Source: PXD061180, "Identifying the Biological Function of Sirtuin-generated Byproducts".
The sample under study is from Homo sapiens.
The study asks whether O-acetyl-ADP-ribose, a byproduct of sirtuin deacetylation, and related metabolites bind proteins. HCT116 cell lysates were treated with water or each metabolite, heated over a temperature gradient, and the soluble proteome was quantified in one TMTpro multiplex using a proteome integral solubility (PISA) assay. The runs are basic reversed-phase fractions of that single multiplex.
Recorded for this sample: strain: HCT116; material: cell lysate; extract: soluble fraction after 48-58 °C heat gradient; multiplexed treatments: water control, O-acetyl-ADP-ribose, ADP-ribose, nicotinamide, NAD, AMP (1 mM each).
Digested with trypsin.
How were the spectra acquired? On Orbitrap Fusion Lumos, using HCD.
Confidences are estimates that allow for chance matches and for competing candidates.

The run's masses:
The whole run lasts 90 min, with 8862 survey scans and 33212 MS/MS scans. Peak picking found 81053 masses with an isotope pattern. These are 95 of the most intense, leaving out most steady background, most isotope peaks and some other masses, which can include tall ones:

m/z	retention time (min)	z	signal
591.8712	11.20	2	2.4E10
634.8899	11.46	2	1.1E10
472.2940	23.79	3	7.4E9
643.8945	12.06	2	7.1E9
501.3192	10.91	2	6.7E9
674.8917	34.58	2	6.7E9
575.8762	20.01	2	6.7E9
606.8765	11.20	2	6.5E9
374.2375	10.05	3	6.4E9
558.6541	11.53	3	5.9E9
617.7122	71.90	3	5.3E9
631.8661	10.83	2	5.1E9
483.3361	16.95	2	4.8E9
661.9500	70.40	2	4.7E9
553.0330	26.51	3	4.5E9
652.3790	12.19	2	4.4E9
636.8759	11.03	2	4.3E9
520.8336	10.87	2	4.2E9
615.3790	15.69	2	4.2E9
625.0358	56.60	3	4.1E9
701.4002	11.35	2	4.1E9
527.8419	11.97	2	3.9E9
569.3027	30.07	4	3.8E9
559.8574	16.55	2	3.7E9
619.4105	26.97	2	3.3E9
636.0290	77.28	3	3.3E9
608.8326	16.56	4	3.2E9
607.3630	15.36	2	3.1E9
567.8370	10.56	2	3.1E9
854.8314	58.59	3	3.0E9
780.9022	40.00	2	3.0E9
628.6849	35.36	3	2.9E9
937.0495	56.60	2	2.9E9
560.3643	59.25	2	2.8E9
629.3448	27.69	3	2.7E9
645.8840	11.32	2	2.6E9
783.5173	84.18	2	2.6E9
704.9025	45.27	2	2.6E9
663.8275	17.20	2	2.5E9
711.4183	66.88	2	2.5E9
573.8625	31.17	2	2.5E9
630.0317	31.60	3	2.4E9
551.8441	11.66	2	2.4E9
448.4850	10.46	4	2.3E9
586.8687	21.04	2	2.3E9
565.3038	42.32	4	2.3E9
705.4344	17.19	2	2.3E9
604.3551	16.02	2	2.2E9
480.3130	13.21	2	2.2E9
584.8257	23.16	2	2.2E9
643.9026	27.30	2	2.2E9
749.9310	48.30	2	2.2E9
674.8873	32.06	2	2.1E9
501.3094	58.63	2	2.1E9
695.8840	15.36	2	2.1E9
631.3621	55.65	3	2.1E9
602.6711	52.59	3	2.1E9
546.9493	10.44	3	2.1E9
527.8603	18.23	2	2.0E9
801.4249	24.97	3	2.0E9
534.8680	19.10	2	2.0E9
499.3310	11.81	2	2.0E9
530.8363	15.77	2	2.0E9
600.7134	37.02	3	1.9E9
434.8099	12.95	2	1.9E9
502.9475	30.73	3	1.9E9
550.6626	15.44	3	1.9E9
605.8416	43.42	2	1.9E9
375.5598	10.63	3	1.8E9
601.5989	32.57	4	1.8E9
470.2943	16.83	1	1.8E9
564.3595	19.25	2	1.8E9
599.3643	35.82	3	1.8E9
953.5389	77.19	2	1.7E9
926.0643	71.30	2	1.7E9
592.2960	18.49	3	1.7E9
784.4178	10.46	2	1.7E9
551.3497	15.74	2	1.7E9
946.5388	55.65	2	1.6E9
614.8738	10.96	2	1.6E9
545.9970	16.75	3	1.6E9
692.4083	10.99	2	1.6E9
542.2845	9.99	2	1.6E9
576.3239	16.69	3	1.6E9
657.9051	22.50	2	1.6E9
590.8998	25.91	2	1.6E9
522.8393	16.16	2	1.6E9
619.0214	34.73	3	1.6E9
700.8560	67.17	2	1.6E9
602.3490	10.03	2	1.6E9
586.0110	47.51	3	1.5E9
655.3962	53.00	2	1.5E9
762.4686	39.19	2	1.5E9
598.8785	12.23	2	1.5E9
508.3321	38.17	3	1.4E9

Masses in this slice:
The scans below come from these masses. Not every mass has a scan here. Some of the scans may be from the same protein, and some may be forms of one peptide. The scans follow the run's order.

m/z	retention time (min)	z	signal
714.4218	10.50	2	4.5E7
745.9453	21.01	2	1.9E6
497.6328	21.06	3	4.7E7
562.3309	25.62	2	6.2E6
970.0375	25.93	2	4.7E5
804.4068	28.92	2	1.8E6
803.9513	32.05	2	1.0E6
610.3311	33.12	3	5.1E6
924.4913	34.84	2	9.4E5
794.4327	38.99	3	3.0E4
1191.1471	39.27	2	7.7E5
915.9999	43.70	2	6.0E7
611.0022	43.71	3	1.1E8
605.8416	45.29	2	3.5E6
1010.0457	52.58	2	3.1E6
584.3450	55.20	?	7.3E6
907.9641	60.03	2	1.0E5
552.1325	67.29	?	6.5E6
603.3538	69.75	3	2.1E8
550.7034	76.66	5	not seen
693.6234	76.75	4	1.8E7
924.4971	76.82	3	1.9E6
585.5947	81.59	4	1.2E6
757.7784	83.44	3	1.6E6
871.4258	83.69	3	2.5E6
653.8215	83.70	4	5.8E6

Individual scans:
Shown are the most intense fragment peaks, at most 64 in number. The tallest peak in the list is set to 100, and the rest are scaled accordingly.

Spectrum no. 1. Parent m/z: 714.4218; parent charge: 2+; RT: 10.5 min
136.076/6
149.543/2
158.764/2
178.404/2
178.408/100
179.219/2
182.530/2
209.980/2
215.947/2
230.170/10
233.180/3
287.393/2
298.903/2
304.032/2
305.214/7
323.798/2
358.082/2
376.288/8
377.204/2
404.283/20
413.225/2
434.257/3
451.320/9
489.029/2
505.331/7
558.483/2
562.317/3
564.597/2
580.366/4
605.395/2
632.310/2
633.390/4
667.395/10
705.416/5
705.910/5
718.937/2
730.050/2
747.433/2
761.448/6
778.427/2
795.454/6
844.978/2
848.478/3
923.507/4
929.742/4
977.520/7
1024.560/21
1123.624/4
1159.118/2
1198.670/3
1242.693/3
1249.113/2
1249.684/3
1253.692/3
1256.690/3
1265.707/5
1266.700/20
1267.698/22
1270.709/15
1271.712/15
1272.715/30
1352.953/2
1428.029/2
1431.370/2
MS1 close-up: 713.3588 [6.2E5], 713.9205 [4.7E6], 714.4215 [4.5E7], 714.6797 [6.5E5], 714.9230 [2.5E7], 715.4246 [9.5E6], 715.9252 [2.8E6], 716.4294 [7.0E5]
Ions assigned:
mz,ion
451.320,y1 +K[TMTpro]
580.366,y2 +E
667.395,y3 +S
795.454,y4 +Q
923.507,y5 +Q
1024.560,y6 +T
404.283,b1 +[TMTpro]-V
505.331,b2 +T
633.390,b3 +Q
761.448,b4 +Q
848.478,b5 +S
977.520,b6 +E
778.427,y4-NH3
376.288,a1
605.395,a3
705.416,precursor-H2O^2
705.910,precursor-NH3^2
305.214,intact tag
Peptide call: [TMTpro]-VTQQSEK[TMTpro] (99%)

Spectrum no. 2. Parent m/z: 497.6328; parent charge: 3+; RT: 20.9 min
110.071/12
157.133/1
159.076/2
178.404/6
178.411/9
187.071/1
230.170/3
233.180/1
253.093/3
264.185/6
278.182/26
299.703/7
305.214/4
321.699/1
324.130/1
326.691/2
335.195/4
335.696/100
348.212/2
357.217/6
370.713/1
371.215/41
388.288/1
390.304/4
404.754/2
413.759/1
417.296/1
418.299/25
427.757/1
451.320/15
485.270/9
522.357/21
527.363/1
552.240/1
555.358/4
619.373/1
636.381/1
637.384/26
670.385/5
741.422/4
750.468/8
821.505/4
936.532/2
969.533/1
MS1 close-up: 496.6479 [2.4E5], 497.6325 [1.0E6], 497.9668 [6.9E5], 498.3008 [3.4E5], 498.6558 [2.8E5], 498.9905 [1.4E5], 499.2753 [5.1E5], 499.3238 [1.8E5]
Ions assigned:
mz,ion
451.320,y1 +K[TMTpro]
522.357,y2 +A
637.384,y3 +D
750.468,y4 +L
821.505,y5 +A
936.532,y6 +D
418.299,b1 +[TMTpro]-L
555.358,b2 +H
278.182,b2^2
670.385,b3 +D
335.696,b3^2
741.422,b4 +A
371.215,b4^2
427.757,b5^2 +L
969.533,b6 +D
485.270,b6^2
619.373,y3-H2O
326.691,b3-H2O^2
390.304,a1
527.363,a2
159.076,internal DA-CO
187.071,internal DA
253.093,internal HD
324.130,internal HDA
110.071,imm H
305.214,intact tag
Peptide call: [TMTpro]-LHDALDAK[TMTpro] (99%)

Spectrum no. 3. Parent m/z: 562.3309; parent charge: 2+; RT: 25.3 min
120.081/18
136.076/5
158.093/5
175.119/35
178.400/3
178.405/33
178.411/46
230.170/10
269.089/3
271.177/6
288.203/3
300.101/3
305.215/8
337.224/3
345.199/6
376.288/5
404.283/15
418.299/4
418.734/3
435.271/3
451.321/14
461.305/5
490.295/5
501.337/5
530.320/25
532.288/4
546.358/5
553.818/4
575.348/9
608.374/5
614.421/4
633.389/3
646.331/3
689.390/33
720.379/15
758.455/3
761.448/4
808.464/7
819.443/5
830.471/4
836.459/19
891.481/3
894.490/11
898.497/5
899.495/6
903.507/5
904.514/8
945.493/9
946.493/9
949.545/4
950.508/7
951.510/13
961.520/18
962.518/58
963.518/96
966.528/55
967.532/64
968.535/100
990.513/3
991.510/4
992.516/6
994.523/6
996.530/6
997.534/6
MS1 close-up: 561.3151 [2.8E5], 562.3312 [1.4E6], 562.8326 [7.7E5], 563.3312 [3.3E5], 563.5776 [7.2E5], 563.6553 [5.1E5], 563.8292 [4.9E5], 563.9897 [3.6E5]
Ions assigned:
mz,ion
175.119,y1 +R
288.203,y2 +L
435.271,y3 +F
720.379,y6 +GNN
404.283,b1 +[TMTpro]-V
461.305,b2 +G
575.348,b3 +N
689.390,b4 +N
836.459,b5 +F
949.545,b6 +L
158.093,y1-NH3
271.177,y2-NH3
532.288,y4-NH3
646.331,y5-NH3
376.288,a1
808.464,a5
553.818,precursor-NH3^2
120.081,imm F
305.215,intact tag
Peptide call: [TMTpro]-VGNNFLR (99%)

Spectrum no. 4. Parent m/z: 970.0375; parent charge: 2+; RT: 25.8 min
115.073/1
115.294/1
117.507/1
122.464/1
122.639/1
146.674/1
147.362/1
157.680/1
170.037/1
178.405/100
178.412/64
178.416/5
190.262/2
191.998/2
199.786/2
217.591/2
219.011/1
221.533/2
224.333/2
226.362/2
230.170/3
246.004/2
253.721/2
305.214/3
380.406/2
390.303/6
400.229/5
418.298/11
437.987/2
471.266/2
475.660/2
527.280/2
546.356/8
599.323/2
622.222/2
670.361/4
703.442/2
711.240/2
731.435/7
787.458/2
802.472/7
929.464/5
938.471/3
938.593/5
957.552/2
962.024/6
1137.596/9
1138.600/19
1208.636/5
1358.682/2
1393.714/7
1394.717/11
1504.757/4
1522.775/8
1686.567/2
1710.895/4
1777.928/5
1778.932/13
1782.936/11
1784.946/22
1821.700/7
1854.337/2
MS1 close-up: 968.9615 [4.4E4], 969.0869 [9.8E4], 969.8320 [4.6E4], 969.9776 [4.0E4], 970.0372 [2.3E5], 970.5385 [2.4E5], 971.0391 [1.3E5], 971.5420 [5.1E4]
Ions assigned:
mz,ion
400.229,y4
471.266,y5 +A
599.323,y7 +GA
670.361,y8 +A
1137.596,y13
1208.636,y14 +A
1393.714,y16 +GQ
418.298,b1 +[TMTpro]-L
546.356,b2 +Q
731.435,b4 +GQ
802.472,b5 +A
1504.757,y17-NH3
390.303,a1
703.442,a4
305.214,intact tag
1394.717,y16 iso1
Peptide call: [TMTpro]-LQGQAPGALEAGAAPAGR (90%)

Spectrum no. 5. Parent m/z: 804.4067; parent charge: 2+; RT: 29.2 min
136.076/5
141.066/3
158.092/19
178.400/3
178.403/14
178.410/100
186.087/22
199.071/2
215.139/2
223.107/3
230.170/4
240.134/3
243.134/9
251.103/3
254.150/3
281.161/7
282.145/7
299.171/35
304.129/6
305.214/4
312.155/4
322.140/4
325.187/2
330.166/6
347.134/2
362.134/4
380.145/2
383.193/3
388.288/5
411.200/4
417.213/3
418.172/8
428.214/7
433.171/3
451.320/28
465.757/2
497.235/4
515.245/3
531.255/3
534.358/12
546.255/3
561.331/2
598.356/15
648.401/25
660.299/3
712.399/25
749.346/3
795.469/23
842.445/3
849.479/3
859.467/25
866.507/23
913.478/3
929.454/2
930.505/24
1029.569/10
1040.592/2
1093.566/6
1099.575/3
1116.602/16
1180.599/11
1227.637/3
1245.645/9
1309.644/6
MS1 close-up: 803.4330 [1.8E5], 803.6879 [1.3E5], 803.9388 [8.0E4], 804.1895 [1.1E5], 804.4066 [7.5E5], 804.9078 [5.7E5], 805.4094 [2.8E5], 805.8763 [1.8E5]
Ions assigned:
mz,ion
451.320,y1 +K[TMTpro]
598.356,y2 +M[Oxidation]
712.399,y3 +N
859.467,y4 +F
930.505,y5 +A
465.757,y5^2
1093.566,y6 +Y
1180.599,y7 +S
1309.644,y8 +E
186.087,b2 +NA
299.171,b3 +L
428.214,b4 +E
515.245,b5 +S
749.346,b7 +YA
534.358,y2-CH4SO
648.401,y3-CH4SO
795.469,y4-CH4SO
842.445,y4-NH3
866.507,y5-CH4SO
913.478,y5-NH3
1029.569,y6-CH4SO
1116.602,y7-CH4SO
1245.645,y8-CH4SO
281.161,b3-H2O
282.145,b3-NH3
497.235,b5-H2O
660.299,b6-H2O
158.092,a2
215.139,internal LE-CO
223.107,internal SY-CO
243.134,internal LE
251.103,internal SY
304.129,internal SYA-H2O
312.155,internal LES-H2O
322.140,internal SYA
330.166,internal LES
362.134,internal ESY-H2O
380.145,internal ESY
136.076,imm Y
305.214,intact tag
Peptide call: NALESYAFNM[Oxidation]K[TMTpro] (99%)

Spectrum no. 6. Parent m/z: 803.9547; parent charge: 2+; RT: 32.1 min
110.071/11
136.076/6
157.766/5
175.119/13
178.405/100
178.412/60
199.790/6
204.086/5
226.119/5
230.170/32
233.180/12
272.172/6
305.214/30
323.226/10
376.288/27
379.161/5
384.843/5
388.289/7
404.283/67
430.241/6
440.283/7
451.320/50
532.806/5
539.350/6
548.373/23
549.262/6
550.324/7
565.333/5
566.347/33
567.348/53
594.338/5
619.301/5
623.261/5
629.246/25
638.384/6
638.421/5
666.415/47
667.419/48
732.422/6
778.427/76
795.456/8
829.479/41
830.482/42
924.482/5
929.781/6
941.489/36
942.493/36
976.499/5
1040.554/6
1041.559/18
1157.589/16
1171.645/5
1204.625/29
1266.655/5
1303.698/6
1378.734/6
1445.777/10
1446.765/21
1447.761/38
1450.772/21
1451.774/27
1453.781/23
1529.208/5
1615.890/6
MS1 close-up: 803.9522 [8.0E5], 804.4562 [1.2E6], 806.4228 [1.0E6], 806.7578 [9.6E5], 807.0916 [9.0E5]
Ions assigned:
mz,ion
451.320,y1 +K[TMTpro]
566.347,y2 +D
778.427,y4 +PD
941.489,y5 +Y
1040.554,y6 +V
404.283,b1 +[TMTpro]-V
567.348,b2 +Y
666.415,b3 +V
829.479,b4 +Y
1041.559,b6 +PD
376.288,a1
539.350,a2
638.421,a3
136.076,imm Y
305.214,intact tag
830.482,b4 iso1
942.493,y5 iso1
Peptide call: [TMTpro]-VYVYPDDK[TMTpro] (99%)

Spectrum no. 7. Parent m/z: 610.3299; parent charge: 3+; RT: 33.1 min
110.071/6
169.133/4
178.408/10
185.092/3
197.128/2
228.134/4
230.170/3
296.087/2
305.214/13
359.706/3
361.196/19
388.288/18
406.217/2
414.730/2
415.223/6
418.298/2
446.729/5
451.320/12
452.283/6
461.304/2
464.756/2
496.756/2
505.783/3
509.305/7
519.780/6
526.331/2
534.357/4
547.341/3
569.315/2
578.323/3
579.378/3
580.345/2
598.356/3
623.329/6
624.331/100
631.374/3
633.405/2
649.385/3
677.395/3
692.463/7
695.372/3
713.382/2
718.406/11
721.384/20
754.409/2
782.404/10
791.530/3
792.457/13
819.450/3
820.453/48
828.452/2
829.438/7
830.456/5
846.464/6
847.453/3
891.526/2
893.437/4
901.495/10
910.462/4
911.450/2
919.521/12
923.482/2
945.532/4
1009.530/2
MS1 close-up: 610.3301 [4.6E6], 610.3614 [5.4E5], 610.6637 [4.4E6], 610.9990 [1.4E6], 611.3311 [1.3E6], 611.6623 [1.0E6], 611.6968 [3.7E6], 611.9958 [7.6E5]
Ions assigned:
mz,ion
451.320,y1 +K[TMTpro]
598.356,y2 +M[Oxidation]
713.382,y3 +D
782.404,y4 +S[Dehydrated]
910.462,y5 +Q
1009.530,y6 +V
452.283,b1 +[TMTpro]-F
509.305,b2 +G
624.331,b3 +D
721.384,b4 +P
820.453,b5 +V
919.521,b6 +V
534.357,y2-CH4SO
580.345,y2-H2O
649.385,y3-CH4SO
695.372,y3-H2O
718.406,y4-CH4SO
846.464,y5-CH4SO
893.437,y5-NH3
446.729,y5-H2O^2
945.532,y6-CH4SO
496.756,y6-NH3^2
792.457,a5
891.526,a6
169.133,internal PV-CO
197.128,internal PV
228.134,internal VQ
305.214,intact tag
Peptide call: [TMTpro]-FGDPVVQS[Dehydrated]DM[Oxidation]K[TMTpro] (65%) or [TMTpro]-FGDPVVQSD[Dehydrated]M[Oxidation]K[TMTpro] (25%)

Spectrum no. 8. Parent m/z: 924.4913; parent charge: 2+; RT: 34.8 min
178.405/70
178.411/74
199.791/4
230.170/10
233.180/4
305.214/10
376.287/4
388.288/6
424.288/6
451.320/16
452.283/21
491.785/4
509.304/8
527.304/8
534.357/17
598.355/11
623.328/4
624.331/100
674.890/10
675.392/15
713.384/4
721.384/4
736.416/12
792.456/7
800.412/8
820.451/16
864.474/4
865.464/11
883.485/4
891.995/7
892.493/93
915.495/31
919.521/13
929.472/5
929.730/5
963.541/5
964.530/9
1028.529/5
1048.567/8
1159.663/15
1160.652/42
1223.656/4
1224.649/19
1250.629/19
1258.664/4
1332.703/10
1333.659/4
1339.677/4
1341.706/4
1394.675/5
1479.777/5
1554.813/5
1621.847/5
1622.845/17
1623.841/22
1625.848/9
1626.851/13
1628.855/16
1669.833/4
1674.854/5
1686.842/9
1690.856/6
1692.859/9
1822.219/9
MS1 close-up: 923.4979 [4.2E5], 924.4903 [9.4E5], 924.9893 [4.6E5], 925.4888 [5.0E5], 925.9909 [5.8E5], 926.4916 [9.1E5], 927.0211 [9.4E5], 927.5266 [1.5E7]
Ions assigned:
mz,ion
451.320,y1 +K[TMTpro]
598.355,y2 +M[Oxidation]
713.384,y3 +D
800.412,y4 +S
1028.529,y6 +VQ[Deamidated]
1224.649,y8 +PV
1339.677,y9 +D
452.283,b1 +[TMTpro]-F
509.304,b2 +G
624.331,b3 +D
721.384,b4 +P
820.451,b5 +V
919.521,b6 +V
1048.567,b7 +Q[Deamidated]
1250.629,b9 +SD
534.357,y2-CH4SO
736.416,y4-CH4SO
865.464,y5-CH4SO
964.530,y6-CH4SO
1160.652,y8-CH4SO
1332.703,y10-CH4SO
1333.659,b10-CH4SO
424.288,a1
792.456,a5
892.493,precursor-CH4SO^2
305.214,intact tag
Peptide call: [TMTpro]-FGDPVVQ[Deamidated]SDM[Oxidation]K[TMTpro] (99%)

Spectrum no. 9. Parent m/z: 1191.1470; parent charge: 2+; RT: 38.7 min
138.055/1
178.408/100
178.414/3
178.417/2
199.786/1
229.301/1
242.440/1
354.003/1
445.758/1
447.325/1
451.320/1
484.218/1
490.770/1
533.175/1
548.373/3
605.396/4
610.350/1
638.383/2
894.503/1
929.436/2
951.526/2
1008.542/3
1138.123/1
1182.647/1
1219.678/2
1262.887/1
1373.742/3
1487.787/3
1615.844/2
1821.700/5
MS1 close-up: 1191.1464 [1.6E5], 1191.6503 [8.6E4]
Ions assigned:
mz,ion
451.320,y1 +K[TMTpro]
548.373,y2 +P
605.396,y3 +G
1219.678,y10
610.350,y10^2
1373.742,y12 +PG
1487.787,y14 +GG
1615.844,y16 +GA
638.383,b3 +[TMTpro]-GLY
894.503,b6 +QGA
951.526,b7 +G
1008.542,b8 +G
447.325,a2
1182.647,precursor-NH3^2
Peptide call: [TMTpro]-GLYQGAGGPGPGGFGAQGPK[TMTpro] (90%)

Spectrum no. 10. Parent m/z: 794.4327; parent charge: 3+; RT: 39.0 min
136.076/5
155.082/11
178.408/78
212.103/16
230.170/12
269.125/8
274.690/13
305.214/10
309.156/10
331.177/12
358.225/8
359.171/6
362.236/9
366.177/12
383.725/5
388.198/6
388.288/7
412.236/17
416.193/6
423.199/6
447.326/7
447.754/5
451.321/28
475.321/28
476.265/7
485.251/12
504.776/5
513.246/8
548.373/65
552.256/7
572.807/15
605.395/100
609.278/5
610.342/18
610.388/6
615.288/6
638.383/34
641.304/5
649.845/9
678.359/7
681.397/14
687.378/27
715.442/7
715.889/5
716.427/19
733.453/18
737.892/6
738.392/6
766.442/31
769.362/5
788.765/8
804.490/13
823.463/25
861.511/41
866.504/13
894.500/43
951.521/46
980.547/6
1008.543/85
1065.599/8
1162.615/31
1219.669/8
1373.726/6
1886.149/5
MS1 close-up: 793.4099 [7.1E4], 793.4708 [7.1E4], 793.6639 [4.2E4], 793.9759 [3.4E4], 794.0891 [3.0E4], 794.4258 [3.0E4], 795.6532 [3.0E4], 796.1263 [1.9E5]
Same neutral mass as scan 9, at another charge and at about the same time. Recurring here: scan 9's b6, b7, b8, y1, y2, y3, y10 and y10^2.
Ions assigned:
mz,ion
451.321,y1 +K[TMTpro]
548.373,y2 +P
274.690,y2^2
605.395,y3 +G
733.453,y4 +Q
804.490,y5 +A
861.511,y6 +G
1065.599,y8 +GF
1219.669,y10 +PG
610.342,y10^2
687.378,y12^2 +PG
715.889,y13^2 +G
362.236,b1 +[TMTpro]-G
475.321,b2 +L
638.383,b3 +Y
766.442,b4 +Q
823.463,b5 +G
894.500,b6 +A
951.521,b7 +G
1008.543,b8 +G
1162.615,b10 +PG
715.442,y4-H2O
716.427,y4-NH3
447.326,a2
610.388,a3
866.504,a6
980.547,a8
788.765,precursor-NH3^3
155.082,internal GP
212.103,internal GGP
269.125,internal GGPG
309.156,internal GPGP
359.171,internal PGGF
366.177,internal PGPGG
416.193,internal PGGFG
513.246,internal PGPGGF
136.076,imm Y
305.214,intact tag
Peptide call: [TMTpro]-GLYQGAGGPGPGGFGAQGPK[TMTpro] (99%)

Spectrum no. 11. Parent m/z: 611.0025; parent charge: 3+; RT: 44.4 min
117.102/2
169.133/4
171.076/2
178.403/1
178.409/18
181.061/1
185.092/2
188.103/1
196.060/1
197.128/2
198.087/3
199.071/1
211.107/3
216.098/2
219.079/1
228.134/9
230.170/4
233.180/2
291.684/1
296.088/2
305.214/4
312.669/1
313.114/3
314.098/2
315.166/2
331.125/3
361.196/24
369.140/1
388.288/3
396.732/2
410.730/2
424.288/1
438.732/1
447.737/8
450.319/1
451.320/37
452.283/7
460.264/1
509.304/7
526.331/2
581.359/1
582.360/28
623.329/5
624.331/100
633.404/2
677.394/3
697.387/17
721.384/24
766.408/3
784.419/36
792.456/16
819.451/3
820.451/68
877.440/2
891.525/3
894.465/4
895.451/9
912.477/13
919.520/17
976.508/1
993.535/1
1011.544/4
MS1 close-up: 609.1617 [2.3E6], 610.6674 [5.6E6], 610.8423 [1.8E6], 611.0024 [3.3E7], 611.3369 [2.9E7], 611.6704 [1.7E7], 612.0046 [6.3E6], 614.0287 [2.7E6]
Against scan 8, this peptide measures about 16.98 Da lighter. Shared peaks include scan 8's b1, b2, b3, b4, b5, b6 and y1. Shifted by that mass: scan 8's y6 to 1011.544.
Ions assigned:
mz,ion
451.320,y1 +K[TMTpro]
582.360,y2 +M
291.684,y2^2
697.387,y3 +D
784.419,y4 +S
912.477,y5 +Q
1011.544,y6 +V
452.283,b1 +[TMTpro]-F
509.304,b2 +G
624.331,b3 +D
721.384,b4 +P
820.451,b5 +V
919.520,b6 +V
766.408,y4-H2O
894.465,y5-H2O
895.451,y5-NH3
447.737,y5-H2O^2
993.535,y6-H2O
424.288,a1
792.456,a5
891.525,a6
169.133,internal PV-CO
188.103,internal QS-CO
197.128,internal PV
198.087,internal QS-H2O
216.098,internal QS
228.134,internal VQ
313.114,internal QSD-H2O
315.166,internal VQS
331.125,internal QSD
305.214,intact tag
Peptide call: [TMTpro]-FGDPVVQSDMK[TMTpro] (99%)

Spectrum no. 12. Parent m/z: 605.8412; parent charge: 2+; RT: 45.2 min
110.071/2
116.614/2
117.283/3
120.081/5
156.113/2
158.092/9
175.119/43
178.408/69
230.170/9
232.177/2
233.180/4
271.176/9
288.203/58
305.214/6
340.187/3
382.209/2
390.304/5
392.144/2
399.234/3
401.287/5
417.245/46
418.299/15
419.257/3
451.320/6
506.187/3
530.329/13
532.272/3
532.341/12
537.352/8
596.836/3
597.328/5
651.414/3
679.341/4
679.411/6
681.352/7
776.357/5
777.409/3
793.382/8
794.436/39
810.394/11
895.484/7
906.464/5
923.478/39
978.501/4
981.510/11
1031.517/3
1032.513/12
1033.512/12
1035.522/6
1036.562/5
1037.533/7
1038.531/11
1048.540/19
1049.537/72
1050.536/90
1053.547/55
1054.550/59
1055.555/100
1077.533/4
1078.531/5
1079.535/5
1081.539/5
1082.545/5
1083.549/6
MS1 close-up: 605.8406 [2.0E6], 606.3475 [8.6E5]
Ions assigned:
mz,ion
175.119,y1 +R
288.203,y2 +L
417.245,y3 +E
532.272,y4 +D
679.341,y5 +F
793.382,y6 +N
418.299,b1 +[TMTpro]-L
532.341,b2 +N
679.411,b3 +F
794.436,b4 +D
923.478,b5 +E
1036.562,b6 +L
158.092,y1-NH3
271.176,y2-NH3
399.234,y3-H2O
776.357,y6-NH3
777.409,b4-NH3
390.304,a1
651.414,a3
895.484,a5
596.836,precursor-H2O^2
597.328,precursor-NH3^2
392.144,internal FDE
506.187,internal NFDE
120.081,imm F
305.214,intact tag
Peptide call: [TMTpro]-LNFDELR (99%)

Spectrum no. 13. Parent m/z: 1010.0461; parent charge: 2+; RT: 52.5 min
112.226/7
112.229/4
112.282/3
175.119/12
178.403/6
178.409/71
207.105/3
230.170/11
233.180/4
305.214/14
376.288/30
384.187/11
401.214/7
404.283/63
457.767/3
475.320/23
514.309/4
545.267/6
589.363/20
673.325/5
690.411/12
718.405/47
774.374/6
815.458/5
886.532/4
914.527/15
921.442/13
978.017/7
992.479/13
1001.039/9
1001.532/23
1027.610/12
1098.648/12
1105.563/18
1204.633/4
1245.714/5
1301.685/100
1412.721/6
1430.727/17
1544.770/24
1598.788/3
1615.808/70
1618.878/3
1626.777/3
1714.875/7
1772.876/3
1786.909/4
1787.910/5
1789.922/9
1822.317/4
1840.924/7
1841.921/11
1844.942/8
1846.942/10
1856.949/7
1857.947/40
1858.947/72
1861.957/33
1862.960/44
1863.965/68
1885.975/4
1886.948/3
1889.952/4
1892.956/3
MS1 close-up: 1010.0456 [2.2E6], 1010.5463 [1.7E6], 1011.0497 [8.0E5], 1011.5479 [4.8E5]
Ions assigned:
mz,ion
175.119,y1 +R
401.214,y3 +PE
545.267,y5 +GS
673.325,y6 +Q
774.374,y7 +T
921.442,y8 +F
992.479,y9 +A
1105.563,y10 +L
1204.633,y11 +V
1301.685,y12 +P
1430.727,y13 +E
1544.770,y14 +N
1615.808,y15 +A
404.283,b1 +[TMTpro]-V
475.320,b2 +A
589.363,b3 +N
718.405,b4 +E
815.458,b5 +P
914.527,b6 +V
1027.610,b7 +L
1098.648,b8 +A
1245.714,b9 +F
1618.878,b13
384.187,y3-NH3
1412.721,y13-H2O
1598.788,y15-NH3
376.288,a1
690.411,a4
886.532,a6
1001.039,precursor-H2O^2
1001.532,precursor-NH3^2
305.214,intact tag
Peptide call: [TMTpro]-VANEPVLAFTQGSPER (99%)

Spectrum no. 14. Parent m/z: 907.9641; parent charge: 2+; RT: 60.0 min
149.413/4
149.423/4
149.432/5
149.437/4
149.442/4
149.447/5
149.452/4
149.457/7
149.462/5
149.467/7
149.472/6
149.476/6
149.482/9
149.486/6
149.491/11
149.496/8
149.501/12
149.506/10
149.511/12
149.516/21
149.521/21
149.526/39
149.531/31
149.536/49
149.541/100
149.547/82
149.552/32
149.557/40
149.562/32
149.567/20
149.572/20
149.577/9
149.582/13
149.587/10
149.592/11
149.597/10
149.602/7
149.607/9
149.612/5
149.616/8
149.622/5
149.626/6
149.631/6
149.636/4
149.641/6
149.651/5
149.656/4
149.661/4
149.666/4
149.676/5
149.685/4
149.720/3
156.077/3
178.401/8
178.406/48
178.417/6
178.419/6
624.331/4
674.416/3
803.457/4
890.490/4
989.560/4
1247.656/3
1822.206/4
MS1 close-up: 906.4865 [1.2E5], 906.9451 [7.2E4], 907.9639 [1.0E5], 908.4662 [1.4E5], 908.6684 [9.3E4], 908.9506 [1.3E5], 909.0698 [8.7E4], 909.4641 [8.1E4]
Ions assigned:
mz,ion
674.416,b3 +[TMTpro]-QQL
803.457,b4 +E
890.490,b5 +S
989.560,b6 +V
1247.656,b9 +SNG
Peptide call: [TMTpro]-QQLESVSNGWTVY (30%) or none of these (70%)

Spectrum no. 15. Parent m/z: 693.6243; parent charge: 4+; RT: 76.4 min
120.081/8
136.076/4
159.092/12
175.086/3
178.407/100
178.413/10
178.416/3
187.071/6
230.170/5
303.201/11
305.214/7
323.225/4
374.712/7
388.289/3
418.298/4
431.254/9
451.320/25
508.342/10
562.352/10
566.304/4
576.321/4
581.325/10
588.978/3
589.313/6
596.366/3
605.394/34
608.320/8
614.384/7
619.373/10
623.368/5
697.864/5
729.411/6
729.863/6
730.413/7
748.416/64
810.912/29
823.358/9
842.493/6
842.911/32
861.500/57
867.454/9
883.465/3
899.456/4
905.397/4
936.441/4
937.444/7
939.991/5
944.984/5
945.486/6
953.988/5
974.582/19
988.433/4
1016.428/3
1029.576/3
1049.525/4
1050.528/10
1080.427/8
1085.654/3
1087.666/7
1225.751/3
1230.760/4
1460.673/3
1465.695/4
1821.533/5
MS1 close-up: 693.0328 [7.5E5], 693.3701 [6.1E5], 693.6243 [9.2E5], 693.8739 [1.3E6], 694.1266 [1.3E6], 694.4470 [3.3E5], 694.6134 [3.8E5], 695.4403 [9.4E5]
Ions assigned:
mz,ion
451.320,y1 +K[TMTpro]
508.342,y2 +G
605.394,y3 +P
303.201,y3^2
729.863,y11^2
842.911,y13^2 +PE
899.456,y14^2 +L
562.352,b3 +[TMTpro]-SGL
619.373,b4 +G
748.416,b5 +E
861.500,b6 +L
974.582,b7 +I
1087.666,b8 +L
697.864,y11-CH4SO^2
810.912,y13-CH4SO^2
867.454,y14-CH4SO^2
431.254,b2-H2O
187.071,internal GE
305.214,intact tag
Peptide call: [TMTpro]-SGLGELILPENEPGSSIM[Oxidation]PGK[TMTpro] + a sodium ion in place of a proton (+21.982 Da) (site open) (85%) or [TMTpro]-SGLGELILPENEP[Oxidation]GSSIMPGK[TMTpro] + a sodium ion in place of a proton (+21.982 Da) (site open) (5%)

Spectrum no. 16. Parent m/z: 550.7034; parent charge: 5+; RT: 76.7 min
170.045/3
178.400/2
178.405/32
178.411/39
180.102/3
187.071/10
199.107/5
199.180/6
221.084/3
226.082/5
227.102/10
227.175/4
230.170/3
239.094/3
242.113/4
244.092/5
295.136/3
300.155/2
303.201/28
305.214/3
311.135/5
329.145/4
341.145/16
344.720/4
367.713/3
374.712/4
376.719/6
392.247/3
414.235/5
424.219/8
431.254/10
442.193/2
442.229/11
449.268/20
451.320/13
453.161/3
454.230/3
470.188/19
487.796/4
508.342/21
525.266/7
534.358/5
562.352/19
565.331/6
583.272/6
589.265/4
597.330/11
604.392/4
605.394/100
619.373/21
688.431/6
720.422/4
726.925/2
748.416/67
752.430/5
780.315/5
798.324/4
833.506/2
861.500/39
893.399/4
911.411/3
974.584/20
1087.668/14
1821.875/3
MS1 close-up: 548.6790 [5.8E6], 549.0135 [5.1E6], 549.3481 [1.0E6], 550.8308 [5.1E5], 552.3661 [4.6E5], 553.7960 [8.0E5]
Against scan 15, the neutral mass is about 21.99 Da lighter. The peaks in common include scan 15's b5, b6, b7, b8, y1, y2, y3 and y3^2.
Ions assigned:
mz,ion
451.320,y1 +K[TMTpro]
508.342,y2 +G
605.394,y3 +P
303.201,y3^2
752.430,y4 +M[Oxidation]
376.719,y4^2
597.330,y9^2
392.247,b1 +[TMTpro]-S
449.268,b2 +G
562.352,b3 +L
619.373,b4 +G
748.416,b5 +E
861.500,b6 +L
974.584,b7 +I
1087.668,b8 +L
688.431,y4-CH4SO
344.720,y4-CH4SO^2
565.331,y9-CH4SO^2
431.254,b2-H2O
534.358,a3
720.422,a5
833.506,a6
187.071,internal GE
199.107,internal PE-CO
199.180,internal LI-CO
226.082,internal EN-H2O
227.102,internal PE
227.175,internal LI
242.113,internal PGS
244.092,internal EN
300.155,internal LGE
329.145,internal PGSS
341.145,internal PEN
442.229,internal PGSSI
454.230,internal LPEN
470.188,internal PENE
589.265,internal PGSSIM[Oxidation]
305.214,intact tag
Peptide call: [TMTpro]-SGLGELILPENEPGSSIM[Oxidation]PGK[TMTpro] (99%)

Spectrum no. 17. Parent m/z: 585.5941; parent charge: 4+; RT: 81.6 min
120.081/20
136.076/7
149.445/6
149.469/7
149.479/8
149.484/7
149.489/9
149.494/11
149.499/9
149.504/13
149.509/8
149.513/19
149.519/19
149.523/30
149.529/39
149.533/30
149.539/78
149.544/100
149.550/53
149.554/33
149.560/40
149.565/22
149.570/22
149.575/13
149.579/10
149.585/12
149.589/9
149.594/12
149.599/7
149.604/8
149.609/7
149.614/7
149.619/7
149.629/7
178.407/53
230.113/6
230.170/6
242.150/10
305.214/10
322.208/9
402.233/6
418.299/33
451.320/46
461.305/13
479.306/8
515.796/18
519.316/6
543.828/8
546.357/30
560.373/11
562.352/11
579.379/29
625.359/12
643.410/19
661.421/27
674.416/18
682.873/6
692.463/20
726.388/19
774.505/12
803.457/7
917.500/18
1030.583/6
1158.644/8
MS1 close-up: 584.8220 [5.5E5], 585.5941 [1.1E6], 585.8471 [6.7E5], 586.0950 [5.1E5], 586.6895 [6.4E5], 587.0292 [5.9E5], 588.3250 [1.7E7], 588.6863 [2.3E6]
Ions assigned:
mz,ion
451.320,y1 +K[TMTpro]
579.379,y2 +Q
692.463,y3 +L
418.299,b1 +[TMTpro]-L
546.357,b2 +Q
674.416,b3 +Q
803.457,b4 +E
917.500,b5 +N
1030.583,b6 +L
1158.644,b7 +Q
562.352,y2-NH3
120.081,imm F
305.214,intact tag
Peptide call: [TMTpro]-LQQENLQIFTQLQK[TMTpro] (99%)

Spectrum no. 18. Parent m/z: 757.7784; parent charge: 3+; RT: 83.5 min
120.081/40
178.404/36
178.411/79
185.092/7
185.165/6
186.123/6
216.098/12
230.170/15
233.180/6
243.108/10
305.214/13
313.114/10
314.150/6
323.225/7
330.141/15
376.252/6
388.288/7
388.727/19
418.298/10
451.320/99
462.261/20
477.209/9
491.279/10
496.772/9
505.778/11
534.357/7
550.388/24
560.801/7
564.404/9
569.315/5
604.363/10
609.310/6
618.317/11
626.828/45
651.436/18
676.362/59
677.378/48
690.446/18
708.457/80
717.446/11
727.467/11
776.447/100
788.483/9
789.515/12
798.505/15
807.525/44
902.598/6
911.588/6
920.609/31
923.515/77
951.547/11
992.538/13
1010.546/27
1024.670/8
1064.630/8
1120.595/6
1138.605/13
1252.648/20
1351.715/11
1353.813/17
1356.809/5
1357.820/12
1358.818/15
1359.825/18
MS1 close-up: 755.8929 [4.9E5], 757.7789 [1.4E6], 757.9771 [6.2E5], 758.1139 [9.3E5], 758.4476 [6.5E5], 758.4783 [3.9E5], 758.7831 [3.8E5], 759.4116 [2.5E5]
Ions assigned:
mz,ion
451.320,y1 +K[TMTpro]
550.388,y2 +V
651.436,y3 +T
708.457,y4 +G
807.525,y5 +V
920.609,y6 +I
418.298,b1 +[TMTpro]-L
677.378,b4 +GSD
776.447,b5 +V
923.515,b6 +F
1010.546,b7 +S
1138.605,b8 +Q
1252.648,b9 +N
1351.715,b10 +V
690.446,y4-H2O
789.515,y5-H2O
902.598,y6-H2O
992.538,b7-H2O
1120.595,b8-H2O
534.357,a3
216.098,internal SQ
243.108,internal QN
330.141,internal SQN
477.209,internal FSQN
120.081,imm F
305.214,intact tag
Peptide call: [TMTpro]-LGSDVFSQNVIVGTVK[TMTpro] (99%)

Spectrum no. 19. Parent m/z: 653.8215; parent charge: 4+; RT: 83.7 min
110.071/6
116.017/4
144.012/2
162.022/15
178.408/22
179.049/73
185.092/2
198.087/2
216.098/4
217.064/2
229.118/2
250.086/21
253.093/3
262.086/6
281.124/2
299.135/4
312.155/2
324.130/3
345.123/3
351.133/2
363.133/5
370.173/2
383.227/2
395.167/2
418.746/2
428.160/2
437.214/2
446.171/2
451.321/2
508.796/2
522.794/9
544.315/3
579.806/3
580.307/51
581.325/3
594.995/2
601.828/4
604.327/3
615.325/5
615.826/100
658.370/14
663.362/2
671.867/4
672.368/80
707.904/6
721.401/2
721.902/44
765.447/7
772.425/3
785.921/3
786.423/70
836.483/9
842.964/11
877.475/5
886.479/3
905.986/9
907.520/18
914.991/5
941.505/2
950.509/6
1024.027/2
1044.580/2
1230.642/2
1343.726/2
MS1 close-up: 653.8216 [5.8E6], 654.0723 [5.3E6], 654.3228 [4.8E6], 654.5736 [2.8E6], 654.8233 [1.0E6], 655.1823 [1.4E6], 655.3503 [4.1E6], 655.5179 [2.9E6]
Ions assigned:
mz,ion
179.049,y1 +C[Carbamidomethyl]
250.086,y2 +A
351.133,y3 +T
581.325,b2 +[TMTpro]-FE
765.447,b4 +AL
836.483,b5 +A
907.520,b6 +A
1044.580,b7 +H
522.794,b7^2
580.307,b8^2 +D
1230.642,b9 +A
615.826,b9^2
1343.726,b10 +L
672.368,b10^2
721.902,b11^2 +V
786.423,b12^2 +E
842.964,b13^2 +L
886.479,b14^2 +S
914.991,b15^2 +G
950.509,b16^2 +A
1024.027,b17^2 +M[Oxidation]
663.362,b10-H2O^2
877.475,b14-H2O^2
905.986,b15-H2O^2
941.505,b16-H2O^2
198.087,internal NT-H2O
216.098,internal NT
229.118,internal VE
253.093,internal HD
262.086,internal M[Oxidation]N
324.130,internal AHD
345.123,internal M[Oxidation]NT-H2O
363.133,internal M[Oxidation]NT
395.167,internal AAHD
437.214,internal HDAL
110.071,imm H
Peptide call: [TMTpro]-FEALAAHDALVELSGAM[Oxidation]NTTAC[Carbamidomethyl] (99%)

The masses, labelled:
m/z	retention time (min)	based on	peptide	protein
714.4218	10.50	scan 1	[TMTpro]-VTQQSEK[TMTpro]	INTS7
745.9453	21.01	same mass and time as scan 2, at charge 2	[TMTpro]-LHDALDAK[TMTpro]	FH
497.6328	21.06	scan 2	[TMTpro]-LHDALDAK[TMTpro]	FH
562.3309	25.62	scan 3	[TMTpro]-VGNNFLR	INTS7
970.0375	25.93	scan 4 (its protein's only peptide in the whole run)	[TMTpro]-LQGQAPGALEAGAAPAGR	ZGPAT (rests on one peptide)
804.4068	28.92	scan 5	NALESYAFNM[Oxidation]K[TMTpro]	HSPA1A (or a close relative)
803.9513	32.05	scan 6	[TMTpro]-VYVYPDDK[TMTpro]	ALDH4A1
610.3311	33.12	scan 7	[TMTpro]-FGDPVVQS[Dehydrated]DM[Oxidation]K[TMTpro] (site uncertain)	HSPA1A
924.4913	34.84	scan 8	[TMTpro]-FGDPVVQ[Deamidated]SDM[Oxidation]K[TMTpro]	HSPA1A
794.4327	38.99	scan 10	[TMTpro]-GLYQGAGGPGPGGFGAQGPK[TMTpro]	HSPA1A
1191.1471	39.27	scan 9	[TMTpro]-GLYQGAGGPGPGGFGAQGPK[TMTpro]	HSPA1A
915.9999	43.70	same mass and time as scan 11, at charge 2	[TMTpro]-FGDPVVQSDMK[TMTpro]	HSPA1A
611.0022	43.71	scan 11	[TMTpro]-FGDPVVQSDMK[TMTpro]	HSPA1A
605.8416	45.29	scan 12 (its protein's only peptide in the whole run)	[TMTpro]-LNFDELR	PKD2 (rests on one peptide)
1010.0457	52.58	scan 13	[TMTpro]-VANEPVLAFTQGSPER	ALDH4A1
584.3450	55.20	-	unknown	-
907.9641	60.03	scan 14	[TMTpro]-QQLESVSNGWTVY (only a guess)	INTS7, if the peptide is right
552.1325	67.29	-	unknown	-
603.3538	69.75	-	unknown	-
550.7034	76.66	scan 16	[TMTpro]-SGLGELILPENEPGSSIM[Oxidation]PGK[TMTpro]	FH
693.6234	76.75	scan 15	[TMTpro]-SGLGELILPENEPGSSIM[Oxidation]PGK[TMTpro] and a sodium ion in place of a proton (+21.982 Da), position not fixed by the fragments (site uncertain)	FH
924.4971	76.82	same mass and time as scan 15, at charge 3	[TMTpro]-SGLGELILPENEPGSSIM[Oxidation]PGK[TMTpro] plus a sodium ion in place of a proton (+21.982 Da), site not determined (site uncertain)	FH
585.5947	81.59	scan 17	[TMTpro]-LQQENLQIFTQLQK[TMTpro]	NEK9
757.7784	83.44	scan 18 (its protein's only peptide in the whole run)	[TMTpro]-LGSDVFSQNVIVGTVK[TMTpro]	PNPLA8 (rests on one peptide)
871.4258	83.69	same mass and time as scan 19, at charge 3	[TMTpro]-FEALAAHDALVELSGAM[Oxidation]NTTAC[Carbamidomethyl]	FH
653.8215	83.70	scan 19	[TMTpro]-FEALAAHDALVELSGAM[Oxidation]NTTAC[Carbamidomethyl]	FH

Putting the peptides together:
- Scans 1 and 3: 2 peptides of Integrator complex subunit 7 (INTS7, Q9NVH2). These scans cover residues 74-80 and 86-92 of its 962 residues. Scan 14 may belong here too.
- Scans 2, 15, 16 and 19: 3 peptides of Fumarate hydratase, mitochondrial (FH, P07954). These scans cover residues 214-221, 312-333 and 351-371 of its 510 residues.
- Scans 5, 7, 8, 9, 10 and 11: 3 peptides of Heat shock 70 kDa protein 1A (HSPA1A, P0DMV8). These scans cover residues 78-88, 540-550 and 609-628 of its 641 residues. 1 of the peptides could also come from a close relative.
- Scans 6 and 13: 2 peptides of Delta-1-pyrroline-5-carboxylate dehydrogenase, mitochondrial (ALDH4A1, P30038). These scans cover residues 32-47 and 455-462 of its 563 residues.